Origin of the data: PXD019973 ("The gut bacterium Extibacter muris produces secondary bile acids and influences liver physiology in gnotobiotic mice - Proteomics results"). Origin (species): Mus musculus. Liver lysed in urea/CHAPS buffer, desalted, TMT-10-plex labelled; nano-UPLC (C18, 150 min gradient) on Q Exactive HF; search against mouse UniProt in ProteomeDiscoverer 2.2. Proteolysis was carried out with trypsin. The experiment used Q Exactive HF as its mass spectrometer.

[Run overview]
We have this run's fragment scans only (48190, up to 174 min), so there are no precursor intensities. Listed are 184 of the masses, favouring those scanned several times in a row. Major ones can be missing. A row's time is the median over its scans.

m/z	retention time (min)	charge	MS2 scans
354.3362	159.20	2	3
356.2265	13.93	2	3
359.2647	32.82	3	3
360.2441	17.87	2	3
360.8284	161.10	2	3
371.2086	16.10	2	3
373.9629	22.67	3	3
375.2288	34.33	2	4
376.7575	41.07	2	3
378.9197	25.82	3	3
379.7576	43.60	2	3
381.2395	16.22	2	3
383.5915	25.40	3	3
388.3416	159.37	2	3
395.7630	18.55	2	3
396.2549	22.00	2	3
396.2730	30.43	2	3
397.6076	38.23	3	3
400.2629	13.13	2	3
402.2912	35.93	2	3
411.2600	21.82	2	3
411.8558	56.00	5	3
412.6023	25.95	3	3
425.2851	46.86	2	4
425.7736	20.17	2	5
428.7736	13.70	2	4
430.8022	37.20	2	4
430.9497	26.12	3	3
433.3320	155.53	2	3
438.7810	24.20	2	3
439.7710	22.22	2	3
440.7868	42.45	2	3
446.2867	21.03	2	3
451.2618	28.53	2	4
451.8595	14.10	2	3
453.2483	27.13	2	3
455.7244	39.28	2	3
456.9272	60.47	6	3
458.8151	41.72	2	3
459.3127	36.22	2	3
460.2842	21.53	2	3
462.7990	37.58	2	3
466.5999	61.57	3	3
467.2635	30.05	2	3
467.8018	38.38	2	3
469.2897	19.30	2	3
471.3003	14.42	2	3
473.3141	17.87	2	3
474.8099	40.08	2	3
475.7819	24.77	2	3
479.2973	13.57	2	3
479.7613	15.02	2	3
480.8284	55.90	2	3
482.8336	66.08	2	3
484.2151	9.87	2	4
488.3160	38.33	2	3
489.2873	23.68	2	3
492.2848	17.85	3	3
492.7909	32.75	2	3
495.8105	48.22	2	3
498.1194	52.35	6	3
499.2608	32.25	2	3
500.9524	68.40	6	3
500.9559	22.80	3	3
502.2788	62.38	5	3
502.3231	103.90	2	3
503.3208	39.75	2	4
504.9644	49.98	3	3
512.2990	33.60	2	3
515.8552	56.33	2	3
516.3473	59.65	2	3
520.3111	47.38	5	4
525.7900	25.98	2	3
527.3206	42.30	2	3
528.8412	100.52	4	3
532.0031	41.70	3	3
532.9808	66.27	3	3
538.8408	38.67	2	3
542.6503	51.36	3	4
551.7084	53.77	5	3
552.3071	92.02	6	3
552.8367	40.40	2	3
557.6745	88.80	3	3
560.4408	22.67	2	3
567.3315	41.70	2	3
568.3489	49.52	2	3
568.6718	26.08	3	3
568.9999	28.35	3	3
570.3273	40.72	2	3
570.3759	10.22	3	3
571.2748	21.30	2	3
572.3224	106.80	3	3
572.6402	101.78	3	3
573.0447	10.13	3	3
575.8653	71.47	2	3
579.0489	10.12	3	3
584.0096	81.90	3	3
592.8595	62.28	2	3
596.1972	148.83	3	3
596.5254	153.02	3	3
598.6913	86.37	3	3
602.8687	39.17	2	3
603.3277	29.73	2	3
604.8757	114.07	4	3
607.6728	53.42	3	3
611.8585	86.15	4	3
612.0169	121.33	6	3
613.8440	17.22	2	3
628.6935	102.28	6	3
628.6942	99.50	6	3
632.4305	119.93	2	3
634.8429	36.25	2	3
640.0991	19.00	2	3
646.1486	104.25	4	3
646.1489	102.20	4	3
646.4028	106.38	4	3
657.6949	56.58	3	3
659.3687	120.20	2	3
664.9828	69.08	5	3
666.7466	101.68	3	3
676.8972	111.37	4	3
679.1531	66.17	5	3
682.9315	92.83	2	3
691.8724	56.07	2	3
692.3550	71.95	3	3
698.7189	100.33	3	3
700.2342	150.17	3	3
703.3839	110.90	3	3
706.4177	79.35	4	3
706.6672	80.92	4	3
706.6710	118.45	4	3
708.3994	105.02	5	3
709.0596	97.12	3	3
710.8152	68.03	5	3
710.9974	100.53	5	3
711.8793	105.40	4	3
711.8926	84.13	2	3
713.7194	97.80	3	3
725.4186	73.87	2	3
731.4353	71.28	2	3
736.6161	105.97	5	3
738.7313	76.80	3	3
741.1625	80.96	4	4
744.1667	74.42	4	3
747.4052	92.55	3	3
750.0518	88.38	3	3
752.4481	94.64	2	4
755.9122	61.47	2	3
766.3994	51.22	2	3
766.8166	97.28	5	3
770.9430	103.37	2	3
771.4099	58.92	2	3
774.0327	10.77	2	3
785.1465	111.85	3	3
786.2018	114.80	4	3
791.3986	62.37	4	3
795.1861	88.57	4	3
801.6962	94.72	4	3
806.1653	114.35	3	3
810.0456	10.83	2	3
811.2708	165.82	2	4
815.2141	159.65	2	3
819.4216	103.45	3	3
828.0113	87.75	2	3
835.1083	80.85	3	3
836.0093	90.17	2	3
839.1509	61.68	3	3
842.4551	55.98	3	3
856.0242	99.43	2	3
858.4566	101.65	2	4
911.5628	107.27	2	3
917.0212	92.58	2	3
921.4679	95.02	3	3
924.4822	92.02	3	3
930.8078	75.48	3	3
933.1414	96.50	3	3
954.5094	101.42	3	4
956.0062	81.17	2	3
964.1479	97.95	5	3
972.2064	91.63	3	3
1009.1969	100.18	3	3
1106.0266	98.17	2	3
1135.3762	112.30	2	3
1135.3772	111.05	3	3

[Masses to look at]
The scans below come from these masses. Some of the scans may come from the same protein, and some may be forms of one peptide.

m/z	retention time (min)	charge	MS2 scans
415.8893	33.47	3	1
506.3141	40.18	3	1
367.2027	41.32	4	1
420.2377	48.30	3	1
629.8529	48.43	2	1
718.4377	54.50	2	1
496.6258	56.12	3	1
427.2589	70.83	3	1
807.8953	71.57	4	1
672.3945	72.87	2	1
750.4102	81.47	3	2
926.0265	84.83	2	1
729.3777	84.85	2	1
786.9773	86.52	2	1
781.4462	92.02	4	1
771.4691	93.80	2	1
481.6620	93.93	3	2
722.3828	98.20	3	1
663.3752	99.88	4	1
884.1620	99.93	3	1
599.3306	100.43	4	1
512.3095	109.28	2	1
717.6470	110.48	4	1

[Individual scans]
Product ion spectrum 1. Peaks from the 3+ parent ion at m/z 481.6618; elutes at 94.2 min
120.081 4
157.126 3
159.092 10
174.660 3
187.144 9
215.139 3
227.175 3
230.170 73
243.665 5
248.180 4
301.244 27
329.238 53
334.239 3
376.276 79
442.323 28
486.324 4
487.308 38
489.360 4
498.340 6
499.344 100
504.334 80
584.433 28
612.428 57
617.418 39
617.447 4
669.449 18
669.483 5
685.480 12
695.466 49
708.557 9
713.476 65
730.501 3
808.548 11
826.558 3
Putative peptide: (tmt)-VLGLTLLQK(tmt), 99%
Annotated peaks: [(499.344, "b3"), (504.334, "y2"), (376.276, "y1"), (230.170, "intact tag"), (713.476, "b5"), (612.428, "b4"), (329.238, "b1"), (695.466, "b5-H2O"), (617.418, "y3"), (487.308, "y2-NH3"), (442.323, "b2"), (584.433, "a4"), (301.244, "a1"), (685.480, "a5"), (808.548, "b6-H2O"), (187.144, "internal LT-CO"), (486.324, "y2-H2O"), (215.139, "internal LT"), (730.501, "y4"), (826.558, "b6"), (227.175, "internal LL")]

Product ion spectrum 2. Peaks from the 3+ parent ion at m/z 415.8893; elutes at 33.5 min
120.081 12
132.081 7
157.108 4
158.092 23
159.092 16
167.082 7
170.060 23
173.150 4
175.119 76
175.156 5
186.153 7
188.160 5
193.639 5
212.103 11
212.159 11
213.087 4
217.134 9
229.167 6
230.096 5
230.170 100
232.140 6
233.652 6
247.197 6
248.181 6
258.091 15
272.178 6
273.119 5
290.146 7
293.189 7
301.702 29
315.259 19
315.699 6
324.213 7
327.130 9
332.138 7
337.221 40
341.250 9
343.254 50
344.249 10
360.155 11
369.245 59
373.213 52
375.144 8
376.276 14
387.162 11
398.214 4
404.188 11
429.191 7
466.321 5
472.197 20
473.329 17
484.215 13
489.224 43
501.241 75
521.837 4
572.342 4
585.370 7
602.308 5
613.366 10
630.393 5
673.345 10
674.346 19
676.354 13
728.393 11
Putative peptide: (tmt)-RPFDPNDR, 99%
Annotated peaks: [(230.170, "intact tag"), (175.119, "y1"), (501.241, "y4"), (373.213, "b4^2+"), (158.092, "y1-NH3"), (484.215, "y4-NH3"), (120.081, "immonium F"), (404.188, "y3"), (728.393, "b4-NH3"), (360.155, "internal PFD"), (387.162, "y3-NH3"), (613.366, "b3-NH3"), (327.130, "internal DPN"), (290.146, "y2"), (233.652, "b2-NH3^2+"), (315.699, "b3^2+"), (273.119, "y2-NH3"), (630.393, "b3"), (193.639, "b1^2+"), (157.108, "y1-H2O")]

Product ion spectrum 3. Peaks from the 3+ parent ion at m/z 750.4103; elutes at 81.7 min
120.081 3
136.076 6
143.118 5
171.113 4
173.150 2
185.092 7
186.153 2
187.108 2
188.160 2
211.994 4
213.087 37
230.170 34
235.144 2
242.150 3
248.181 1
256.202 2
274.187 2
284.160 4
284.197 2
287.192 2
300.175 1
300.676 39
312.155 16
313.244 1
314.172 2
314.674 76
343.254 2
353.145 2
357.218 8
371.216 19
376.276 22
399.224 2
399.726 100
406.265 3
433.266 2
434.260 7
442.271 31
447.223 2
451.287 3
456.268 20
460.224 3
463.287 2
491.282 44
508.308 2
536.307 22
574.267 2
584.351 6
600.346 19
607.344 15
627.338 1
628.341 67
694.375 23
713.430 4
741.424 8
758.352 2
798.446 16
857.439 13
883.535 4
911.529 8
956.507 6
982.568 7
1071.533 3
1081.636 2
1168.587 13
Putative peptide: (tmt)-GFGHIGIAVPDVYSAC(cam)K(tmt), 99%
Annotated peaks: [(399.726, "b6^2+"), (314.674, "b4^2+"), (628.341, "b4"), (491.282, "b3"), (213.087, "internal PD"), (230.170, "intact tag"), (694.375, "y4"), (536.307, "y2"), (376.276, "y1"), (456.268, "b7^2+"), (600.346, "a4"), (371.216, "b5^2+"), (798.446, "b6"), (312.155, "internal VPD"), (607.344, "y3"), (857.439, "y5"), (1168.587, "y8"), (741.424, "b5"), (911.529, "b7"), (982.568, "b8"), (434.260, "b2"), (185.092, "internal PD-CO"), (956.507, "y6"), (136.076, "immonium Y"), (143.118, "internal IG-CO"), (883.535, "a7"), (171.113, "internal IG"), (713.430, "a5"), (242.150, "internal GIA"), (406.265, "a2"), (1071.533, "y7"), (120.081, "immonium F"), (287.192, "b1"), (463.287, "a3"), (284.197, "internal IGI"), (1081.636, "b9")]

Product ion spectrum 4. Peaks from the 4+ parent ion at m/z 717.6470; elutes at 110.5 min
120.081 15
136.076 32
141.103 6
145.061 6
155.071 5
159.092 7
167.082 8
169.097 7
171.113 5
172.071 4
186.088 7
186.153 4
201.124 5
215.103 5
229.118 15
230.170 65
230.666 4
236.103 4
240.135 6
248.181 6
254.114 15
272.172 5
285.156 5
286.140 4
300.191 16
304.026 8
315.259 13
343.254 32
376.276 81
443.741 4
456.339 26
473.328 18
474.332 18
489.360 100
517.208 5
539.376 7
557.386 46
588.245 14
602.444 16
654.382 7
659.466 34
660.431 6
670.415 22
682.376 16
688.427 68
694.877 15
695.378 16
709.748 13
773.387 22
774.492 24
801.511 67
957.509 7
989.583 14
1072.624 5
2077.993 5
Putative peptide: (tmt)-IITMLPSSMNAVEVYSGAN(deam)GILK(tmt), 90%
Annotated peaks: [(489.360, "y2"), (376.276, "y1"), (688.427, "b4"), (801.511, "b5"), (230.170, "intact tag"), (557.386, "b3"), (659.466, "y4"), (136.076, "immonium Y"), (343.254, "b1"), (456.339, "b2"), (774.492, "y5"), (670.415, "b4-H2O"), (602.444, "y3"), (229.118, "internal VE"), (588.245, "internal PSSMNA"), (989.583, "y8"), (315.259, "a1"), (539.376, "b3-H2O"), (186.088, "internal NA"), (145.061, "internal SG"), (660.431, "a4"), (171.113, "internal AV"), (517.208, "internal PSSMN"), (1072.624, "b8"), (285.156, "internal NAV"), (201.124, "internal VE-CO"), (286.140, "internal N(deam)GI")]

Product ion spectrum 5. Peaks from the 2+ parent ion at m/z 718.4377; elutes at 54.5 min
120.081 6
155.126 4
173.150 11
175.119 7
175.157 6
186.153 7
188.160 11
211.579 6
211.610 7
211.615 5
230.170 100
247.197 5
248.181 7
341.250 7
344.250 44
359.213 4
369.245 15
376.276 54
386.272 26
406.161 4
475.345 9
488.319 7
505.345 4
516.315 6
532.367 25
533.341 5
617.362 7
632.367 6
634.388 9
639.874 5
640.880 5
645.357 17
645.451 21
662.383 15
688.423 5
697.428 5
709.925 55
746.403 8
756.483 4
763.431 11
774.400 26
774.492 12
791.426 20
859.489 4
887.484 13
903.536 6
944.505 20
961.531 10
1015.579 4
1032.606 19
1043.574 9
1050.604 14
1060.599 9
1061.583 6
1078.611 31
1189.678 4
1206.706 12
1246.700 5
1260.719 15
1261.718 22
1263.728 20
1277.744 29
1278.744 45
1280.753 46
Putative peptide: (tmt)-RFEELGVK(tmt), 99%
Annotated peaks: [(230.170, "intact tag"), (709.925, "precursor-NH3^2+"), (376.276, "y1"), (774.400, "b4-NH3"), (386.272, "b1"), (532.367, "y3"), (645.451, "y4"), (944.505, "b6-NH3"), (791.426, "b4"), (1032.606, "a7"), (645.357, "b3-NH3"), (662.383, "b3"), (1050.604, "y7"), (887.484, "b5-NH3"), (774.492, "y5"), (763.431, "a4"), (961.531, "b6"), (1043.574, "b7-NH3"), (634.388, "a3"), (1060.599, "b7"), (475.345, "y2"), (516.315, "b2-NH3"), (120.081, "immonium F"), (903.536, "y6"), (533.341, "b2"), (756.483, "y5-H2O"), (406.161, "internal FEE"), (505.345, "a2")]

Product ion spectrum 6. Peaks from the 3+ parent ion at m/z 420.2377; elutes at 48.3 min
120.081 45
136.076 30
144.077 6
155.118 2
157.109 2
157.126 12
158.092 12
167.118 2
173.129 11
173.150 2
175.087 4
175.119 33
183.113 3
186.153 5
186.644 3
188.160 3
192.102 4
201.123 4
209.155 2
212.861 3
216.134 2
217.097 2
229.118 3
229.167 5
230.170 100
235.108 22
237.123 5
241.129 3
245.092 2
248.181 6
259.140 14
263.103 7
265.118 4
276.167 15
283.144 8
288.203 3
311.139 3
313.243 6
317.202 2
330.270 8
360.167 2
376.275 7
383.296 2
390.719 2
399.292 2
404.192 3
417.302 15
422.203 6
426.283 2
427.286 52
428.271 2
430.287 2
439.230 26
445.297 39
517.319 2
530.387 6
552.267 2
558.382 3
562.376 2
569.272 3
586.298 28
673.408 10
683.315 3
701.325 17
Putative peptide: K(tmt)SLDFYTR, 85%; or (tmt)-KSLDFYTR, 10%
Annotated peaks, assuming the first: [(230.170, "intact tag"), (427.286, "b2-H2O"), (120.081, "immonium F"), (445.297, "b2"), (175.119, "y1"), (136.076, "immonium Y"), (586.298, "y4"), (439.230, "y3"), (235.108, "internal DF-CO"), (701.325, "y5"), (417.302, "a2"), (276.167, "y2"), (259.140, "y2-NH3"), (158.092, "y1-NH3"), (173.129, "internal SL-CO"), (673.408, "b4"), (330.270, "a1"), (283.144, "internal FY-CO"), (263.103, "internal DF"), (422.203, "y3-NH3"), (530.387, "a3"), (237.123, "internal YT-CO"), (265.118, "internal YT"), (201.123, "internal SL"), (683.315, "y5-H2O"), (229.118, "internal LD"), (183.113, "internal SL-H2O"), (558.382, "b3"), (311.139, "internal FY"), (569.272, "y4-NH3"), (428.271, "b2-NH3"), (157.109, "y1-H2O")]

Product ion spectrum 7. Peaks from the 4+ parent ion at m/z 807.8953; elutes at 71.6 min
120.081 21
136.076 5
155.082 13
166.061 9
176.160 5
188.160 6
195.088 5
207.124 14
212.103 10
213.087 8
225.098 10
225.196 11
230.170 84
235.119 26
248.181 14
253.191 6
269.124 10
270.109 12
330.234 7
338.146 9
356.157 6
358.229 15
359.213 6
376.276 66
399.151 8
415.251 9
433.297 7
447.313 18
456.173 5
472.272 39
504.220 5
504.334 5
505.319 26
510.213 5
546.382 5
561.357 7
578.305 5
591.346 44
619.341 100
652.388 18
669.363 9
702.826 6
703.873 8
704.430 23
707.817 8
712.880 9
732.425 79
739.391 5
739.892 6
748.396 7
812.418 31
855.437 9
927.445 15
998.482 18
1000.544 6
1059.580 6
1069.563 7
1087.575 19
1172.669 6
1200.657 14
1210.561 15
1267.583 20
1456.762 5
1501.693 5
Putative peptide: (tmt)-QGGFLPGGGSLHSAMTPHGPDADC(cam)FEK(tmt), 99%
Annotated peaks: [(619.341, "b4"), (230.170, "intact tag"), (732.425, "b5"), (376.276, "y1"), (591.346, "a4"), (472.272, "b3"), (812.418, "y4"), (235.119, "internal PH"), (505.319, "y2"), (704.430, "a5"), (120.081, "immonium F"), (1267.583, "y9"), (1087.575, "b10"), (998.482, "y6"), (652.388, "y3"), (358.229, "b1"), (927.445, "y5"), (1210.561, "y8"), (1200.657, "b11"), (207.124, "internal PH-CO"), (155.082, "internal PG"), (270.109, "internal GPD"), (225.098, "internal HS"), (212.103, "internal PGG"), (269.124, "internal PGGG"), (712.880, "b13^2+"), (669.363, "b12^2+"), (855.437, "b16-H2O^2+"), (415.251, "b2"), (213.087, "internal PD"), (399.151, "internal PDAD"), (703.873, "b13-H2O^2+"), (330.234, "a1"), (748.396, "b14^2+"), (1069.563, "b10-H2O"), (702.826, "y10^2+"), (1172.669, "a11"), (356.157, "internal PGGGS"), (1059.580, "a10"), (739.892, "b14-H2O^2+ isotope"), (1000.544, "b9"), (739.391, "b14-H2O^2+"), (1501.693, "y11"), (195.088, "internal HG"), (504.220, "internal PHGPD")]

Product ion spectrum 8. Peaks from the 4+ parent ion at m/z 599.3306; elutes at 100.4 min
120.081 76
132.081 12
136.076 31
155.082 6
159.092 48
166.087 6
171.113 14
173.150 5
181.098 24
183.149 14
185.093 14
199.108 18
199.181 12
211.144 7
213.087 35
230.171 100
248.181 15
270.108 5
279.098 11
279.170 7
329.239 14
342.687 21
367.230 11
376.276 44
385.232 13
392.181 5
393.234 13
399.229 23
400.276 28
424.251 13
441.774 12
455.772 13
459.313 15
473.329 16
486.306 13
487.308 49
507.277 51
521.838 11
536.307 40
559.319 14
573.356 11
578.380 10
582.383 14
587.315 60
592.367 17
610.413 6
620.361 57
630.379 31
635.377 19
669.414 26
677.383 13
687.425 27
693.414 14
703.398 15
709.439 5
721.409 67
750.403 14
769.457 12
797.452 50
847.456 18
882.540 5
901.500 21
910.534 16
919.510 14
Putative peptide: (tmt)-HGYPLILYDVFPDVC(cam)K(tmt), 99%
Annotated peaks: [(230.171, "intact tag"), (120.081, "immonium F"), (587.315, "b3"), (797.452, "b5"), (376.276, "y1"), (536.307, "y2"), (136.076, "immonium Y"), (399.229, "b5^2+"), (342.687, "b4^2+"), (635.377, "y3"), (847.456, "y5"), (910.534, "b6"), (750.403, "y4"), (559.319, "a3"), (424.251, "b2"), (455.772, "b6^2+"), (769.457, "a5"), (367.230, "b1"), (392.181, "internal LYD"), (882.540, "a6")]

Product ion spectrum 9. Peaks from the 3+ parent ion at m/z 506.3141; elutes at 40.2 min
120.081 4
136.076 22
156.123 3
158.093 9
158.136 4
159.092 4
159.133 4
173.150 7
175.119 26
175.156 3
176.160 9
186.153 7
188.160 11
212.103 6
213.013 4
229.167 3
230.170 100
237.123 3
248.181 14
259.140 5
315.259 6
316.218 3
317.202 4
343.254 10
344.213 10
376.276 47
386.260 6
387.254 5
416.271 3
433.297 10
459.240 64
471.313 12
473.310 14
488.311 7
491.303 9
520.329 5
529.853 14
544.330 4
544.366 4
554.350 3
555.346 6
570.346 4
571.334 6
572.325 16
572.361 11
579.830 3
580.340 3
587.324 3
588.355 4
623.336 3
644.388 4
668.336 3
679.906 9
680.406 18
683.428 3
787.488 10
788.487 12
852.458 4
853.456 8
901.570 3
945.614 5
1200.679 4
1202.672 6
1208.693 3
Putative peptide: (tmt)-NDIPK(tmt)DK(tmt), 98%
Annotated peaks: [(230.170, "intact tag"), (459.240, "b2"), (376.276, "y1"), (572.325, "b3"), (473.310, "y4^2+"), (529.853, "y5^2+"), (344.213, "b1"), (491.303, "y2"), (571.334, "b6^2+"), (945.614, "y4"), (570.346, "internal PK(tmt)D"), (544.330, "a3"), (316.218, "a1"), (683.428, "internal DIPK(tmt)"), (416.271, "y3-NH3^2+")]

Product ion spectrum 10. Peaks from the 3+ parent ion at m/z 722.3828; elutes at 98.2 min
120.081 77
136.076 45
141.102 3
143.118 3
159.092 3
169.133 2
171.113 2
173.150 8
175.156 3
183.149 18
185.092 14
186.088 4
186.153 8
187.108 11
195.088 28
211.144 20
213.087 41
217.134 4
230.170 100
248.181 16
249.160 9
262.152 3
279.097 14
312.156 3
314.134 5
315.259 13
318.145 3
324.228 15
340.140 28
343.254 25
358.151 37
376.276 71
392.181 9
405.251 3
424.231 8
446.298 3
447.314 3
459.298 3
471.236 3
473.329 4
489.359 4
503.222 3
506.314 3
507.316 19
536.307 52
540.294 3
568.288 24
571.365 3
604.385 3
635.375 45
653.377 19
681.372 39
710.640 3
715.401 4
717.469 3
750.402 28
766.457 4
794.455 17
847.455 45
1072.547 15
Compared with scan 8, this peptide measures about 229.17 Da lighter. The peaks in common include scan 8's y1, y2, y3, y4 and y5. Shifted by that mass: scan 8's b2 to 195.088, b3 to 358.151, b5 to 568.288, b6 to 681.372.
Putative peptide: HGYPLILYDVFPDVC(cam)K(tmt), 99%
Annotated peaks: [(230.170, "intact tag"), (120.081, "immonium F"), (376.276, "y1"), (536.307, "y2"), (136.076, "immonium Y"), (635.375, "y3"), (847.455, "y5"), (213.087, "internal PD"), (681.372, "b6"), (358.151, "b3"), (195.088, "b2"), (340.140, "b3-H2O"), (750.402, "y4"), (568.288, "b5"), (211.144, "internal PL"), (653.377, "a6"), (183.149, "internal PL-CO"), (794.455, "b7"), (324.228, "internal PLI"), (1072.547, "b9"), (279.097, "internal YD"), (185.092, "internal PD-CO"), (392.181, "internal LYD"), (424.231, "y5^2+"), (715.401, "internal PLILYD"), (766.457, "a7"), (312.156, "internal PDV"), (540.294, "a5"), (318.145, "internal GYP")]

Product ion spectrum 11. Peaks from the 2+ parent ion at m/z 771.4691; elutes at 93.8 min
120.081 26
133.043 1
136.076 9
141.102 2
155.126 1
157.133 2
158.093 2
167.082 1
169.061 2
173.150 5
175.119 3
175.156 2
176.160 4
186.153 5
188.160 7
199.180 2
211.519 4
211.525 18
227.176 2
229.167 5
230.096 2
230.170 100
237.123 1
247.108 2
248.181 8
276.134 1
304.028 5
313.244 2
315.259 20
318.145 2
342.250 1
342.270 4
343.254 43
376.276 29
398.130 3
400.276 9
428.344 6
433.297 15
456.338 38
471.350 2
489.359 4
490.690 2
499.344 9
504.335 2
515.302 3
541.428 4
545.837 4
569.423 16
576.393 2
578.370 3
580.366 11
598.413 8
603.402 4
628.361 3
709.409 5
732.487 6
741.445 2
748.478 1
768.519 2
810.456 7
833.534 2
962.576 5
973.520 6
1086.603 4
Putative peptide: (tmt)-LLIYTEFGK(tmt), 99%
Annotated peaks: [(230.170, "intact tag"), (343.254, "b1"), (456.338, "b2"), (376.276, "y1"), (120.081, "immonium F"), (315.259, "a1"), (569.423, "b3"), (433.297, "y2"), (580.366, "y3"), (136.076, "immonium Y"), (810.456, "y5"), (732.487, "b4"), (428.344, "a2"), (973.520, "y6"), (709.409, "y4"), (962.576, "b6"), (1086.603, "y7"), (541.428, "a3"), (227.176, "internal LI"), (199.180, "internal LI-CO"), (833.534, "b5")]

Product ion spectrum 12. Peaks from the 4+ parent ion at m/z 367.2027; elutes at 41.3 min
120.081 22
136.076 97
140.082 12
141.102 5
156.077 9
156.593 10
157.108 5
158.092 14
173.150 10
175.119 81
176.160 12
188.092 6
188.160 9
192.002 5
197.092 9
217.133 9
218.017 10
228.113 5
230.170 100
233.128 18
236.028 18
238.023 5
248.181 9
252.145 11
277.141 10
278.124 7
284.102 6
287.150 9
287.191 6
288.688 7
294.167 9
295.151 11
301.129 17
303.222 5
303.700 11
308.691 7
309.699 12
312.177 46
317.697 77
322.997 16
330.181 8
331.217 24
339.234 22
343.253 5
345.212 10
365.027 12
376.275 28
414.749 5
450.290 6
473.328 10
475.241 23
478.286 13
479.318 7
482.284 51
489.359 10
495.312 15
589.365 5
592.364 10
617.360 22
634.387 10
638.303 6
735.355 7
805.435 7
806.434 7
Putative peptide: (tmt)-TFRPPYYHR, 99%
Annotated peaks: [(230.170, "intact tag"), (136.076, "immonium Y"), (175.119, "y1"), (317.697, "b3^2+"), (312.177, "y2"), (331.217, "b1"), (475.241, "y3"), (617.360, "b3-NH3"), (120.081, "immonium F"), (301.129, "internal YH"), (158.092, "y1-NH3"), (478.286, "b2"), (295.151, "y2-NH3"), (156.593, "y2^2+"), (634.387, "b3"), (294.167, "y2-H2O"), (735.355, "y5"), (308.691, "b3-H2O^2+"), (638.303, "y4"), (450.290, "a2"), (414.749, "b5^2+"), (157.108, "y1-H2O"), (303.222, "a1")]

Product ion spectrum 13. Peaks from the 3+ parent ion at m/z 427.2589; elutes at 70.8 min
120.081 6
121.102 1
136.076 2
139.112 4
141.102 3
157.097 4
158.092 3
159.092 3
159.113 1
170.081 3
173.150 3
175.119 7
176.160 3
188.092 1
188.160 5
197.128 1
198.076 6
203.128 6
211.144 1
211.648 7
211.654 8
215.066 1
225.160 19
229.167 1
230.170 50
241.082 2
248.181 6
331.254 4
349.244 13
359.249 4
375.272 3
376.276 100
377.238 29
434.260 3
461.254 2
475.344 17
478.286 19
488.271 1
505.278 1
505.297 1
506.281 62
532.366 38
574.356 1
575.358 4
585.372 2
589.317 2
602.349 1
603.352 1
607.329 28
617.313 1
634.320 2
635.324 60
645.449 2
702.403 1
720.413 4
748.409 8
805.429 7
Relative to scan 5, this peptide measures about 156.11 Da lighter. Shared peaks include scan 5's y1, y2, y3 and y4. Moved by the same mass: that scan's b2 to 377.238 (b1 here), b3 to 506.281 (b2 here), b4 to 635.324 (b3 here), b6 to 805.429 (b5 here).
Putative peptide: (tmt)-FEELGVK(tmt), 99%
Annotated peaks: [(376.276, "y1"), (506.281, "b2"), (635.324, "b3"), (230.170, "intact tag"), (532.366, "y3"), (377.238, "b1"), (607.329, "a3"), (478.286, "a2"), (475.344, "y2"), (349.244, "a1"), (748.409, "b4"), (805.429, "b5"), (120.081, "immonium F"), (157.097, "internal GV"), (720.413, "a4"), (359.249, "y1-NH3"), (645.449, "y4"), (617.313, "b3-H2O"), (488.271, "b2-H2O")]

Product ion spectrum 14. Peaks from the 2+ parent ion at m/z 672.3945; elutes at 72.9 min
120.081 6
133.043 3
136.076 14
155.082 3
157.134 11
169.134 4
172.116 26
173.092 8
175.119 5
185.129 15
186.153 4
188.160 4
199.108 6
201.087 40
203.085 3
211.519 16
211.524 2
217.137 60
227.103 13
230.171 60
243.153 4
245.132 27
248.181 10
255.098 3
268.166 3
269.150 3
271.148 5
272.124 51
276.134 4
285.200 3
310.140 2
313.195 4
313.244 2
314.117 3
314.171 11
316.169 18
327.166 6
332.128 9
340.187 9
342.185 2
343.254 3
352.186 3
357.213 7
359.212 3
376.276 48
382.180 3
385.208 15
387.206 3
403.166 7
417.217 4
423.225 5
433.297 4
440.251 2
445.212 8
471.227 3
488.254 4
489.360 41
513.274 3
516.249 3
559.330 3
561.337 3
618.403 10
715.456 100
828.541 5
Putative peptide: MIAEAIPELK(tmt), 99%
Annotated peaks: [(715.456, "y4"), (217.137, "a2"), (230.171, "intact tag"), (272.124, "internal AEA"), (376.276, "y1"), (489.360, "y2"), (201.087, "internal AE"), (245.132, "b2"), (316.169, "b3"), (185.129, "internal IA"), (385.208, "internal IAEA"), (227.103, "internal PE"), (314.171, "internal IAE"), (157.134, "internal IA-CO"), (618.403, "y3"), (340.187, "internal IPE"), (445.212, "b4"), (173.092, "internal AE-CO"), (199.108, "internal PE-CO"), (828.541, "y5"), (488.254, "a5"), (417.217, "a4"), (516.249, "b5")]

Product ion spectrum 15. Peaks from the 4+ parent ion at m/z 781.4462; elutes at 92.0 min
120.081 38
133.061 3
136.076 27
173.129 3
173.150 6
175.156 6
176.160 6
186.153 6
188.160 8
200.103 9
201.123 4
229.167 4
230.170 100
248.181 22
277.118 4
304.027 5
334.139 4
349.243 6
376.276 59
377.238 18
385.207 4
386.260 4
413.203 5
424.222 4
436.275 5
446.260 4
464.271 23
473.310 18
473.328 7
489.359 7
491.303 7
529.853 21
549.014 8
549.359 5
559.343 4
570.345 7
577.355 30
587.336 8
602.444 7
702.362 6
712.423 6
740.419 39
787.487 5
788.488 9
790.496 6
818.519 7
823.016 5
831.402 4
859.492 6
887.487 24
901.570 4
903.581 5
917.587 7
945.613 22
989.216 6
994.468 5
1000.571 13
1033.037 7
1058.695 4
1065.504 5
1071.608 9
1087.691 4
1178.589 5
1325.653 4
Relative to scan 9, the neutral mass is about 1605.84 Da heavier. The peaks in common include that scan's y1, y2, y4, y4^2+ and y5^2+.
Putative peptide: (tmt)-FSLYFLAYEDK(tmt)NDIPK(tmt)DK(tmt), 99%
Annotated peaks: [(230.170, "intact tag"), (376.276, "y1"), (740.419, "b4"), (120.081, "immonium F"), (577.355, "b3"), (136.076, "immonium Y"), (887.487, "b5"), (464.271, "b2"), (945.613, "y4"), (529.853, "y5^2+"), (377.238, "b1"), (473.310, "y4^2+"), (1000.571, "b6"), (1071.608, "b7"), (549.014, "y8^3+"), (587.336, "internal DK(tmt)N"), (570.345, "internal PK(tmt)D"), (491.303, "y2"), (1033.037, "b13^2+"), (349.243, "a1"), (702.362, "internal DK(tmt)ND"), (712.423, "a4"), (859.492, "a5"), (549.359, "a3"), (823.016, "y8^2+"), (436.275, "a2"), (424.222, "internal LYF"), (559.343, "b3-H2O"), (201.123, "internal SL"), (446.260, "b2-H2O"), (1058.695, "y5"), (173.129, "internal SL-CO")]

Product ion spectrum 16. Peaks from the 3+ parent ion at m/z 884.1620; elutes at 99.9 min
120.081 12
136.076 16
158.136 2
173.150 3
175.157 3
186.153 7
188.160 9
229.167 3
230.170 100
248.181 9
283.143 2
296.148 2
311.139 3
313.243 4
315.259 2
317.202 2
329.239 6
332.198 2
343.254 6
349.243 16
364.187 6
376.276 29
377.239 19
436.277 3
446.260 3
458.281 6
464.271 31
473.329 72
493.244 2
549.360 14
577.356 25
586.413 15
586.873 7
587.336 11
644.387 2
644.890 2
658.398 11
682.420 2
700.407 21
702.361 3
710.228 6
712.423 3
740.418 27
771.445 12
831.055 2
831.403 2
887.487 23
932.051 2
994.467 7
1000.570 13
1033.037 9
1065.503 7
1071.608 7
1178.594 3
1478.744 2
Relative to scan 15, the neutral mass is about 472.29 Da lighter. Shared peaks include that scan's b2, b3, b4, b5, b6, b7, b13^2+ and y1. Moved by the same mass, divided by the ion's charge: scan 15's y4 to 473.329 (y2 here), y5 to 586.413 (y3 here), y8^2+ to 586.873 (y6^2+ here).
Putative peptide: (tmt)-FSLYFLAYEDK(tmt)NDIPK(tmt), 99%
Annotated peaks: [(230.170, "intact tag"), (473.329, "y2"), (464.271, "b2"), (376.276, "y1"), (740.418, "b4"), (577.356, "b3"), (887.487, "b5"), (377.239, "b1"), (136.076, "immonium Y"), (349.243, "a1"), (586.413, "y3"), (549.360, "a3"), (1000.570, "b6"), (120.081, "immonium F"), (587.336, "internal DK(tmt)N"), (1033.037, "b13^2+"), (586.873, "y6^2+"), (1071.608, "b7"), (364.187, "internal SLY"), (436.277, "a2"), (712.423, "a4"), (311.139, "internal YF"), (446.260, "b2-H2O"), (702.361, "internal DK(tmt)ND"), (1478.744, "b10"), (644.890, "y7^2+ isotope"), (644.387, "y7^2+"), (332.198, "internal FLA"), (283.143, "internal YF-CO")]

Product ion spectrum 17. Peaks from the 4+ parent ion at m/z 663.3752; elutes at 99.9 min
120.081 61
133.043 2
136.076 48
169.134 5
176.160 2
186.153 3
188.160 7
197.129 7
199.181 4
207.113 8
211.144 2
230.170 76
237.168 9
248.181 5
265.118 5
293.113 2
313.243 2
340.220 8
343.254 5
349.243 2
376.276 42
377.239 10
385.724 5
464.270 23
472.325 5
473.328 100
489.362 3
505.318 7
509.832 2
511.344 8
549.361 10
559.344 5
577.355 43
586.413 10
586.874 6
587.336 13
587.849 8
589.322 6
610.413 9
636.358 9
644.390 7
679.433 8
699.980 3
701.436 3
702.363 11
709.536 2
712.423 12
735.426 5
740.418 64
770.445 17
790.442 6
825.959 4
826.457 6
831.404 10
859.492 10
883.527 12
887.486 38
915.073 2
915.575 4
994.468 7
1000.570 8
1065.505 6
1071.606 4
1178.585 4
The same neutral mass as scan 16, at another charge and at about the same time. The peaks in common include that scan's b5, b6, b7, y1, y2, y3, y6^2+ and y7^2+.
Putative peptide: (tmt)-FSLYFLAYEDK(tmt)NDIPK(tmt), 99%
Annotated peaks: [(473.328, "y2"), (230.170, "intact tag"), (740.418, "b4"), (120.081, "immonium F"), (136.076, "immonium Y"), (577.355, "b3"), (376.276, "y1"), (887.486, "b5"), (464.270, "b2"), (587.336, "internal DK(tmt)N"), (712.423, "a4"), (702.363, "internal DK(tmt)ND"), (586.413, "y3"), (377.239, "b1"), (859.492, "a5"), (549.361, "a3"), (237.168, "y2^2+"), (1000.570, "b6"), (644.390, "y7^2+"), (790.442, "y9^2+"), (826.457, "y10^2+ isotope"), (586.874, "y6^2+"), (559.344, "b3-H2O"), (265.118, "internal YE-CO"), (825.959, "y10^2+"), (1071.606, "b7"), (701.436, "y4"), (293.113, "internal YE"), (349.243, "a1"), (211.144, "internal IP")]

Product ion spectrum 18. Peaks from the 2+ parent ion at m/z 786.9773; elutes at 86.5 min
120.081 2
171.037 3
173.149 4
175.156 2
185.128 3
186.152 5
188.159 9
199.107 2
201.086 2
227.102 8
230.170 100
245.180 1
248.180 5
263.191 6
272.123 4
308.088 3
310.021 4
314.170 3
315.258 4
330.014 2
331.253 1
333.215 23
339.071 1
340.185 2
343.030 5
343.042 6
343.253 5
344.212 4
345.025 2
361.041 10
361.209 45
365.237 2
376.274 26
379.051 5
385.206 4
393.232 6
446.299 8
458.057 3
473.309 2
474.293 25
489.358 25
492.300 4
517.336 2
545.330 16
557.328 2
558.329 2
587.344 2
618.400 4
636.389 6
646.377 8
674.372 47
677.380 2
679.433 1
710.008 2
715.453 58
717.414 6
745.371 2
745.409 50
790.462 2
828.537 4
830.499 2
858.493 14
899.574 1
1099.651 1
Compared with scan 14, the neutral mass is about 229.17 Da heavier. Shared peaks include that scan's y1, y2, y3, y4 and y5. Shifted by that mass: scan 14's b2 to 474.293, b3 to 545.330, b4 to 674.372, b5 to 745.409.
Putative peptide: (tmt)-MIAEAIPELK(tmt), 99%
Annotated peaks: [(230.170, "intact tag"), (715.453, "y4"), (745.409, "b5"), (674.372, "b4"), (361.209, "b1"), (376.274, "y1"), (489.358, "y2"), (474.293, "b2"), (333.215, "a1"), (545.330, "b3"), (858.493, "b6"), (446.299, "a2"), (227.102, "internal PE"), (646.377, "a4"), (717.414, "a5"), (828.537, "y5"), (272.123, "internal AEA"), (385.206, "internal IAEA"), (618.400, "y3"), (185.128, "internal IA"), (314.170, "internal IAE"), (340.185, "internal IPE"), (830.499, "a6"), (201.086, "internal AE"), (517.336, "a3"), (199.107, "internal PE-CO"), (1099.651, "y8"), (899.574, "y6")]

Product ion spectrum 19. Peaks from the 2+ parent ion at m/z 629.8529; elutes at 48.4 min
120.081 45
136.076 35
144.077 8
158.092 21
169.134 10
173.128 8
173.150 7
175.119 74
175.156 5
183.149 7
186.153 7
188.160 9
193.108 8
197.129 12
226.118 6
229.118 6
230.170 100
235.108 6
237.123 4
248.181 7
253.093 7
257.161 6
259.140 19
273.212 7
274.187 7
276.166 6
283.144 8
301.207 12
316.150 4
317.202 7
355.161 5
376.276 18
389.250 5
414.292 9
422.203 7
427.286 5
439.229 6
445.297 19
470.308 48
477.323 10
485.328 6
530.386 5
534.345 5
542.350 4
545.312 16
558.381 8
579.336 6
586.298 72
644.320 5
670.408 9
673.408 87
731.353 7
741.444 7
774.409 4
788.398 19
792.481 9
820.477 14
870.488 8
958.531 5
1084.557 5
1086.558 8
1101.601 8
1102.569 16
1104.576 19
Same neutral mass as scan 6, at another charge and at about the same time. The peaks in common include scan 6's b2, b3, b4, y1, y2, y3 and y4.
Putative peptide: K(tmt)SLDFYTR, 55%; or (tmt)-KSLDFYTR, 35%
Annotated peaks, assuming the first: [(230.170, "intact tag"), (673.408, "b4"), (175.119, "y1"), (586.298, "y4"), (120.081, "immonium F"), (136.076, "immonium Y"), (158.092, "y1-NH3"), (259.140, "y2-NH3"), (445.297, "b2"), (820.477, "b5"), (792.481, "a5"), (558.381, "b3"), (422.203, "y3-NH3"), (439.229, "y3"), (276.166, "y2"), (229.118, "internal LD"), (530.386, "a3"), (427.286, "b2-H2O"), (316.150, "internal SLD")]

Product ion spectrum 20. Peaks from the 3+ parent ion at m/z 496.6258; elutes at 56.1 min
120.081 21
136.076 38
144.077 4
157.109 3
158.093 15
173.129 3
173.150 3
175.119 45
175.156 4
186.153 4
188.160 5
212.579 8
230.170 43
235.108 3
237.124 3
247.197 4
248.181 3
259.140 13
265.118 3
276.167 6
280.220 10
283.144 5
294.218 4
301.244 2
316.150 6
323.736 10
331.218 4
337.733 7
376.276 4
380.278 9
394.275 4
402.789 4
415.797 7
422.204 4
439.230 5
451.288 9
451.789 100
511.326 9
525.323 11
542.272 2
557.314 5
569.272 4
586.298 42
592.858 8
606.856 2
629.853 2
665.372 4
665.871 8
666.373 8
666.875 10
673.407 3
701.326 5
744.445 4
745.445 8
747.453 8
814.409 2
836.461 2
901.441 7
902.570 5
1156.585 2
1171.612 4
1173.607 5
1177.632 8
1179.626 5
Against scan 6, this peptide measures about 229.16 Da heavier. Recurring here: that scan's y1, y2, y3, y4 and y5. Shifted by that mass: that scan's b4 to 902.570.
Putative peptide: (tmt)-K(tmt)SLDFYTR, 99%
Annotated peaks: [(451.789, "b4^2+"), (175.119, "y1"), (230.170, "intact tag"), (586.298, "y4"), (136.076, "immonium Y"), (120.081, "immonium F"), (158.093, "y1-NH3"), (259.140, "y2-NH3"), (525.323, "b5^2+"), (901.441, "y7"), (337.733, "b2^2+"), (316.150, "internal SLD"), (276.167, "y2"), (701.326, "y5"), (902.570, "b4"), (439.230, "y3"), (294.218, "b1^2+"), (422.204, "y3-NH3"), (394.275, "b3^2+"), (569.272, "y4-NH3"), (265.118, "internal YT"), (237.124, "internal YT-CO"), (157.109, "y1-H2O"), (606.856, "b6^2+"), (814.409, "y6")]

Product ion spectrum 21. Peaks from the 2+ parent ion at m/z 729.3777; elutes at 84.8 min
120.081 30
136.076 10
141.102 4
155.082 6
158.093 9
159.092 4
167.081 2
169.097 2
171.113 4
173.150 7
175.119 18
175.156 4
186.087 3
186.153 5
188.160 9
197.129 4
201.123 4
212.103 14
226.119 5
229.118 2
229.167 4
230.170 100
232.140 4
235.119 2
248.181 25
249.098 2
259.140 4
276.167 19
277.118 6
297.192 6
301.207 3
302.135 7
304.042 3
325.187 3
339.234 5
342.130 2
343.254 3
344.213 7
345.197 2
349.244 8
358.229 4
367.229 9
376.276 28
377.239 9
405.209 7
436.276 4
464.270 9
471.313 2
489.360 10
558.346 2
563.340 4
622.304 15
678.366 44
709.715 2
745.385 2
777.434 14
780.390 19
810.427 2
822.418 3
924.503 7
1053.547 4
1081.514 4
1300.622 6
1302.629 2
Putative peptide: (tmt)-FSVDVFEETR, 99%
Annotated peaks: [(230.170, "intact tag"), (678.366, "b4"), (120.081, "immonium F"), (780.390, "y6"), (276.167, "y2"), (175.119, "y1"), (777.434, "b5"), (464.270, "b2"), (377.239, "b1"), (158.093, "y1-NH3"), (349.244, "a1"), (924.503, "b6"), (405.209, "y3"), (302.135, "internal SVD"), (259.140, "y2-NH3"), (1081.514, "y9"), (436.276, "a2"), (563.340, "b3"), (1053.547, "b7")]

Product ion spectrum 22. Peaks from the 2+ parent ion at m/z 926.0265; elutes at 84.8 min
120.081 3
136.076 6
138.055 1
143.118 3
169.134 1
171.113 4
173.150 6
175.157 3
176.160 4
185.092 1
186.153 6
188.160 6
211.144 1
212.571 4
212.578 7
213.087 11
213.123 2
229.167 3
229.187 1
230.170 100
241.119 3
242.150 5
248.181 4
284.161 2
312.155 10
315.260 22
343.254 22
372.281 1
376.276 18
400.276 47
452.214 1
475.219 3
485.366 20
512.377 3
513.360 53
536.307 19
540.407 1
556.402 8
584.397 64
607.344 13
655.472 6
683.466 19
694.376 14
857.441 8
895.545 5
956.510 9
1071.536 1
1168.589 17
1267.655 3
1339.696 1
Compared with scan 3, the neutral mass is about 398.17 Da lighter. The peaks in common include that scan's y1, y2, y3, y4, y5, y6, y7 and y8. Shifted by that mass: that scan's b5 to 343.254 (b1 here), b6 to 400.276 (b2 here), b7 to 513.360 (b3 here), b8 to 584.397 (b4 here), b9 to 683.466 (b5 here).
Putative peptide: (tmt)-IGIAVPDVYSAC(cam)K(tmt), 99%
Annotated peaks: [(230.170, "intact tag"), (584.397, "b4"), (513.360, "b3"), (400.276, "b2"), (343.254, "b1"), (315.260, "a1"), (485.366, "a3"), (536.307, "y2"), (683.466, "b5"), (376.276, "y1"), (1168.589, "y8"), (694.376, "y4"), (607.344, "y3"), (213.087, "internal PD"), (312.155, "internal VPD"), (956.510, "y6"), (556.402, "a4"), (857.441, "y5"), (655.472, "a5"), (136.076, "immonium Y"), (895.545, "b7"), (242.150, "internal GIA"), (171.113, "internal GI"), (1267.655, "y9"), (475.219, "internal PDVY"), (143.118, "internal GI-CO"), (1071.536, "y7"), (185.092, "internal PD-CO"), (372.281, "a2")]

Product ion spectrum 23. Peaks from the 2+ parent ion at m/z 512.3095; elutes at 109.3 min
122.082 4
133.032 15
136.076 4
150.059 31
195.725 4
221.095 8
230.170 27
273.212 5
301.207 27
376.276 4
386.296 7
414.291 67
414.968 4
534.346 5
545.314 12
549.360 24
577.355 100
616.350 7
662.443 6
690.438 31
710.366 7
Putative peptide: unknown

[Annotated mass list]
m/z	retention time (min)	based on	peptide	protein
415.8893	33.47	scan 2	(tmt)-RPFDPNDR	Srsf7
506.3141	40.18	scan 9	(tmt)-NDIPK(tmt)DK(tmt)	Glo1
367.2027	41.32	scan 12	(tmt)-TFRPPYYHR	Hgd
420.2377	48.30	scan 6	K(tmt)SLDFYTR (site uncertain)	Glo1
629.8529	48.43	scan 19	K(tmt)SLDFYTR (site uncertain)	Glo1
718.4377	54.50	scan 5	(tmt)-RFEELGVK(tmt)	Glo1
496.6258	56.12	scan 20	(tmt)-K(tmt)SLDFYTR	Glo1
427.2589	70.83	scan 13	(tmt)-FEELGVK(tmt)	Glo1
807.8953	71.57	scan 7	(tmt)-QGGFLPGGGSLHSAMTPHGPDADC(cam)FEK(tmt)	Hgd
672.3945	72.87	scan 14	MIAEAIPELK(tmt)	Mdh2
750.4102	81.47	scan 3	(tmt)-GFGHIGIAVPDVYSAC(cam)K(tmt)	Glo1
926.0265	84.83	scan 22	(tmt)-IGIAVPDVYSAC(cam)K(tmt)	Glo1
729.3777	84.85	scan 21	(tmt)-FSVDVFEETR	Hgd
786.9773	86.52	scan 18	(tmt)-MIAEAIPELK(tmt)	Mdh2
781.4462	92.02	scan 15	(tmt)-FSLYFLAYEDK(tmt)NDIPK(tmt)DK(tmt)	Glo1
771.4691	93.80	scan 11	(tmt)-LLIYTEFGK(tmt)	Hgd
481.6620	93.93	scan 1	(tmt)-VLGLTLLQK(tmt)	Glo1
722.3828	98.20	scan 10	HGYPLILYDVFPDVC(cam)K(tmt)	Hibadh
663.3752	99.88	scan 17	(tmt)-FSLYFLAYEDK(tmt)NDIPK(tmt)	Glo1
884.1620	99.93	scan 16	(tmt)-FSLYFLAYEDK(tmt)NDIPK(tmt)	Glo1
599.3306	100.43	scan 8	(tmt)-HGYPLILYDVFPDVC(cam)K(tmt)	Hibadh
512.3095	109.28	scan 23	unknown	-
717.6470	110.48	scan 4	(tmt)-IITMLPSSMNAVEVYSGAN(deam)GILK(tmt)	Hibadh

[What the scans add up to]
- Scans 1, 3, 5, 6, 9, 13, 15, 16, 17, 19, 20 and 22: 9 peptides of Lactoylglutathione lyase (Glo1, Q9CPU0). These scans cover residues 44-60, 68-85 and 124-148 of its 184 residues.
- Scans 4, 8 and 10: 2 peptides of 3-hydroxyisobutyrate dehydrogenase, mitochondrial (Hibadh, Q99L13). These scans cover residues 60-75 and 98-120 of its 335 residues.
- Scans 7, 11, 12 and 21: 4 peptides of Homogentisate 1,2-dioxygenase (Hgd, O09173). These scans cover residues 163-171, 188-197, 328-336 and 354-380 of its 445 residues.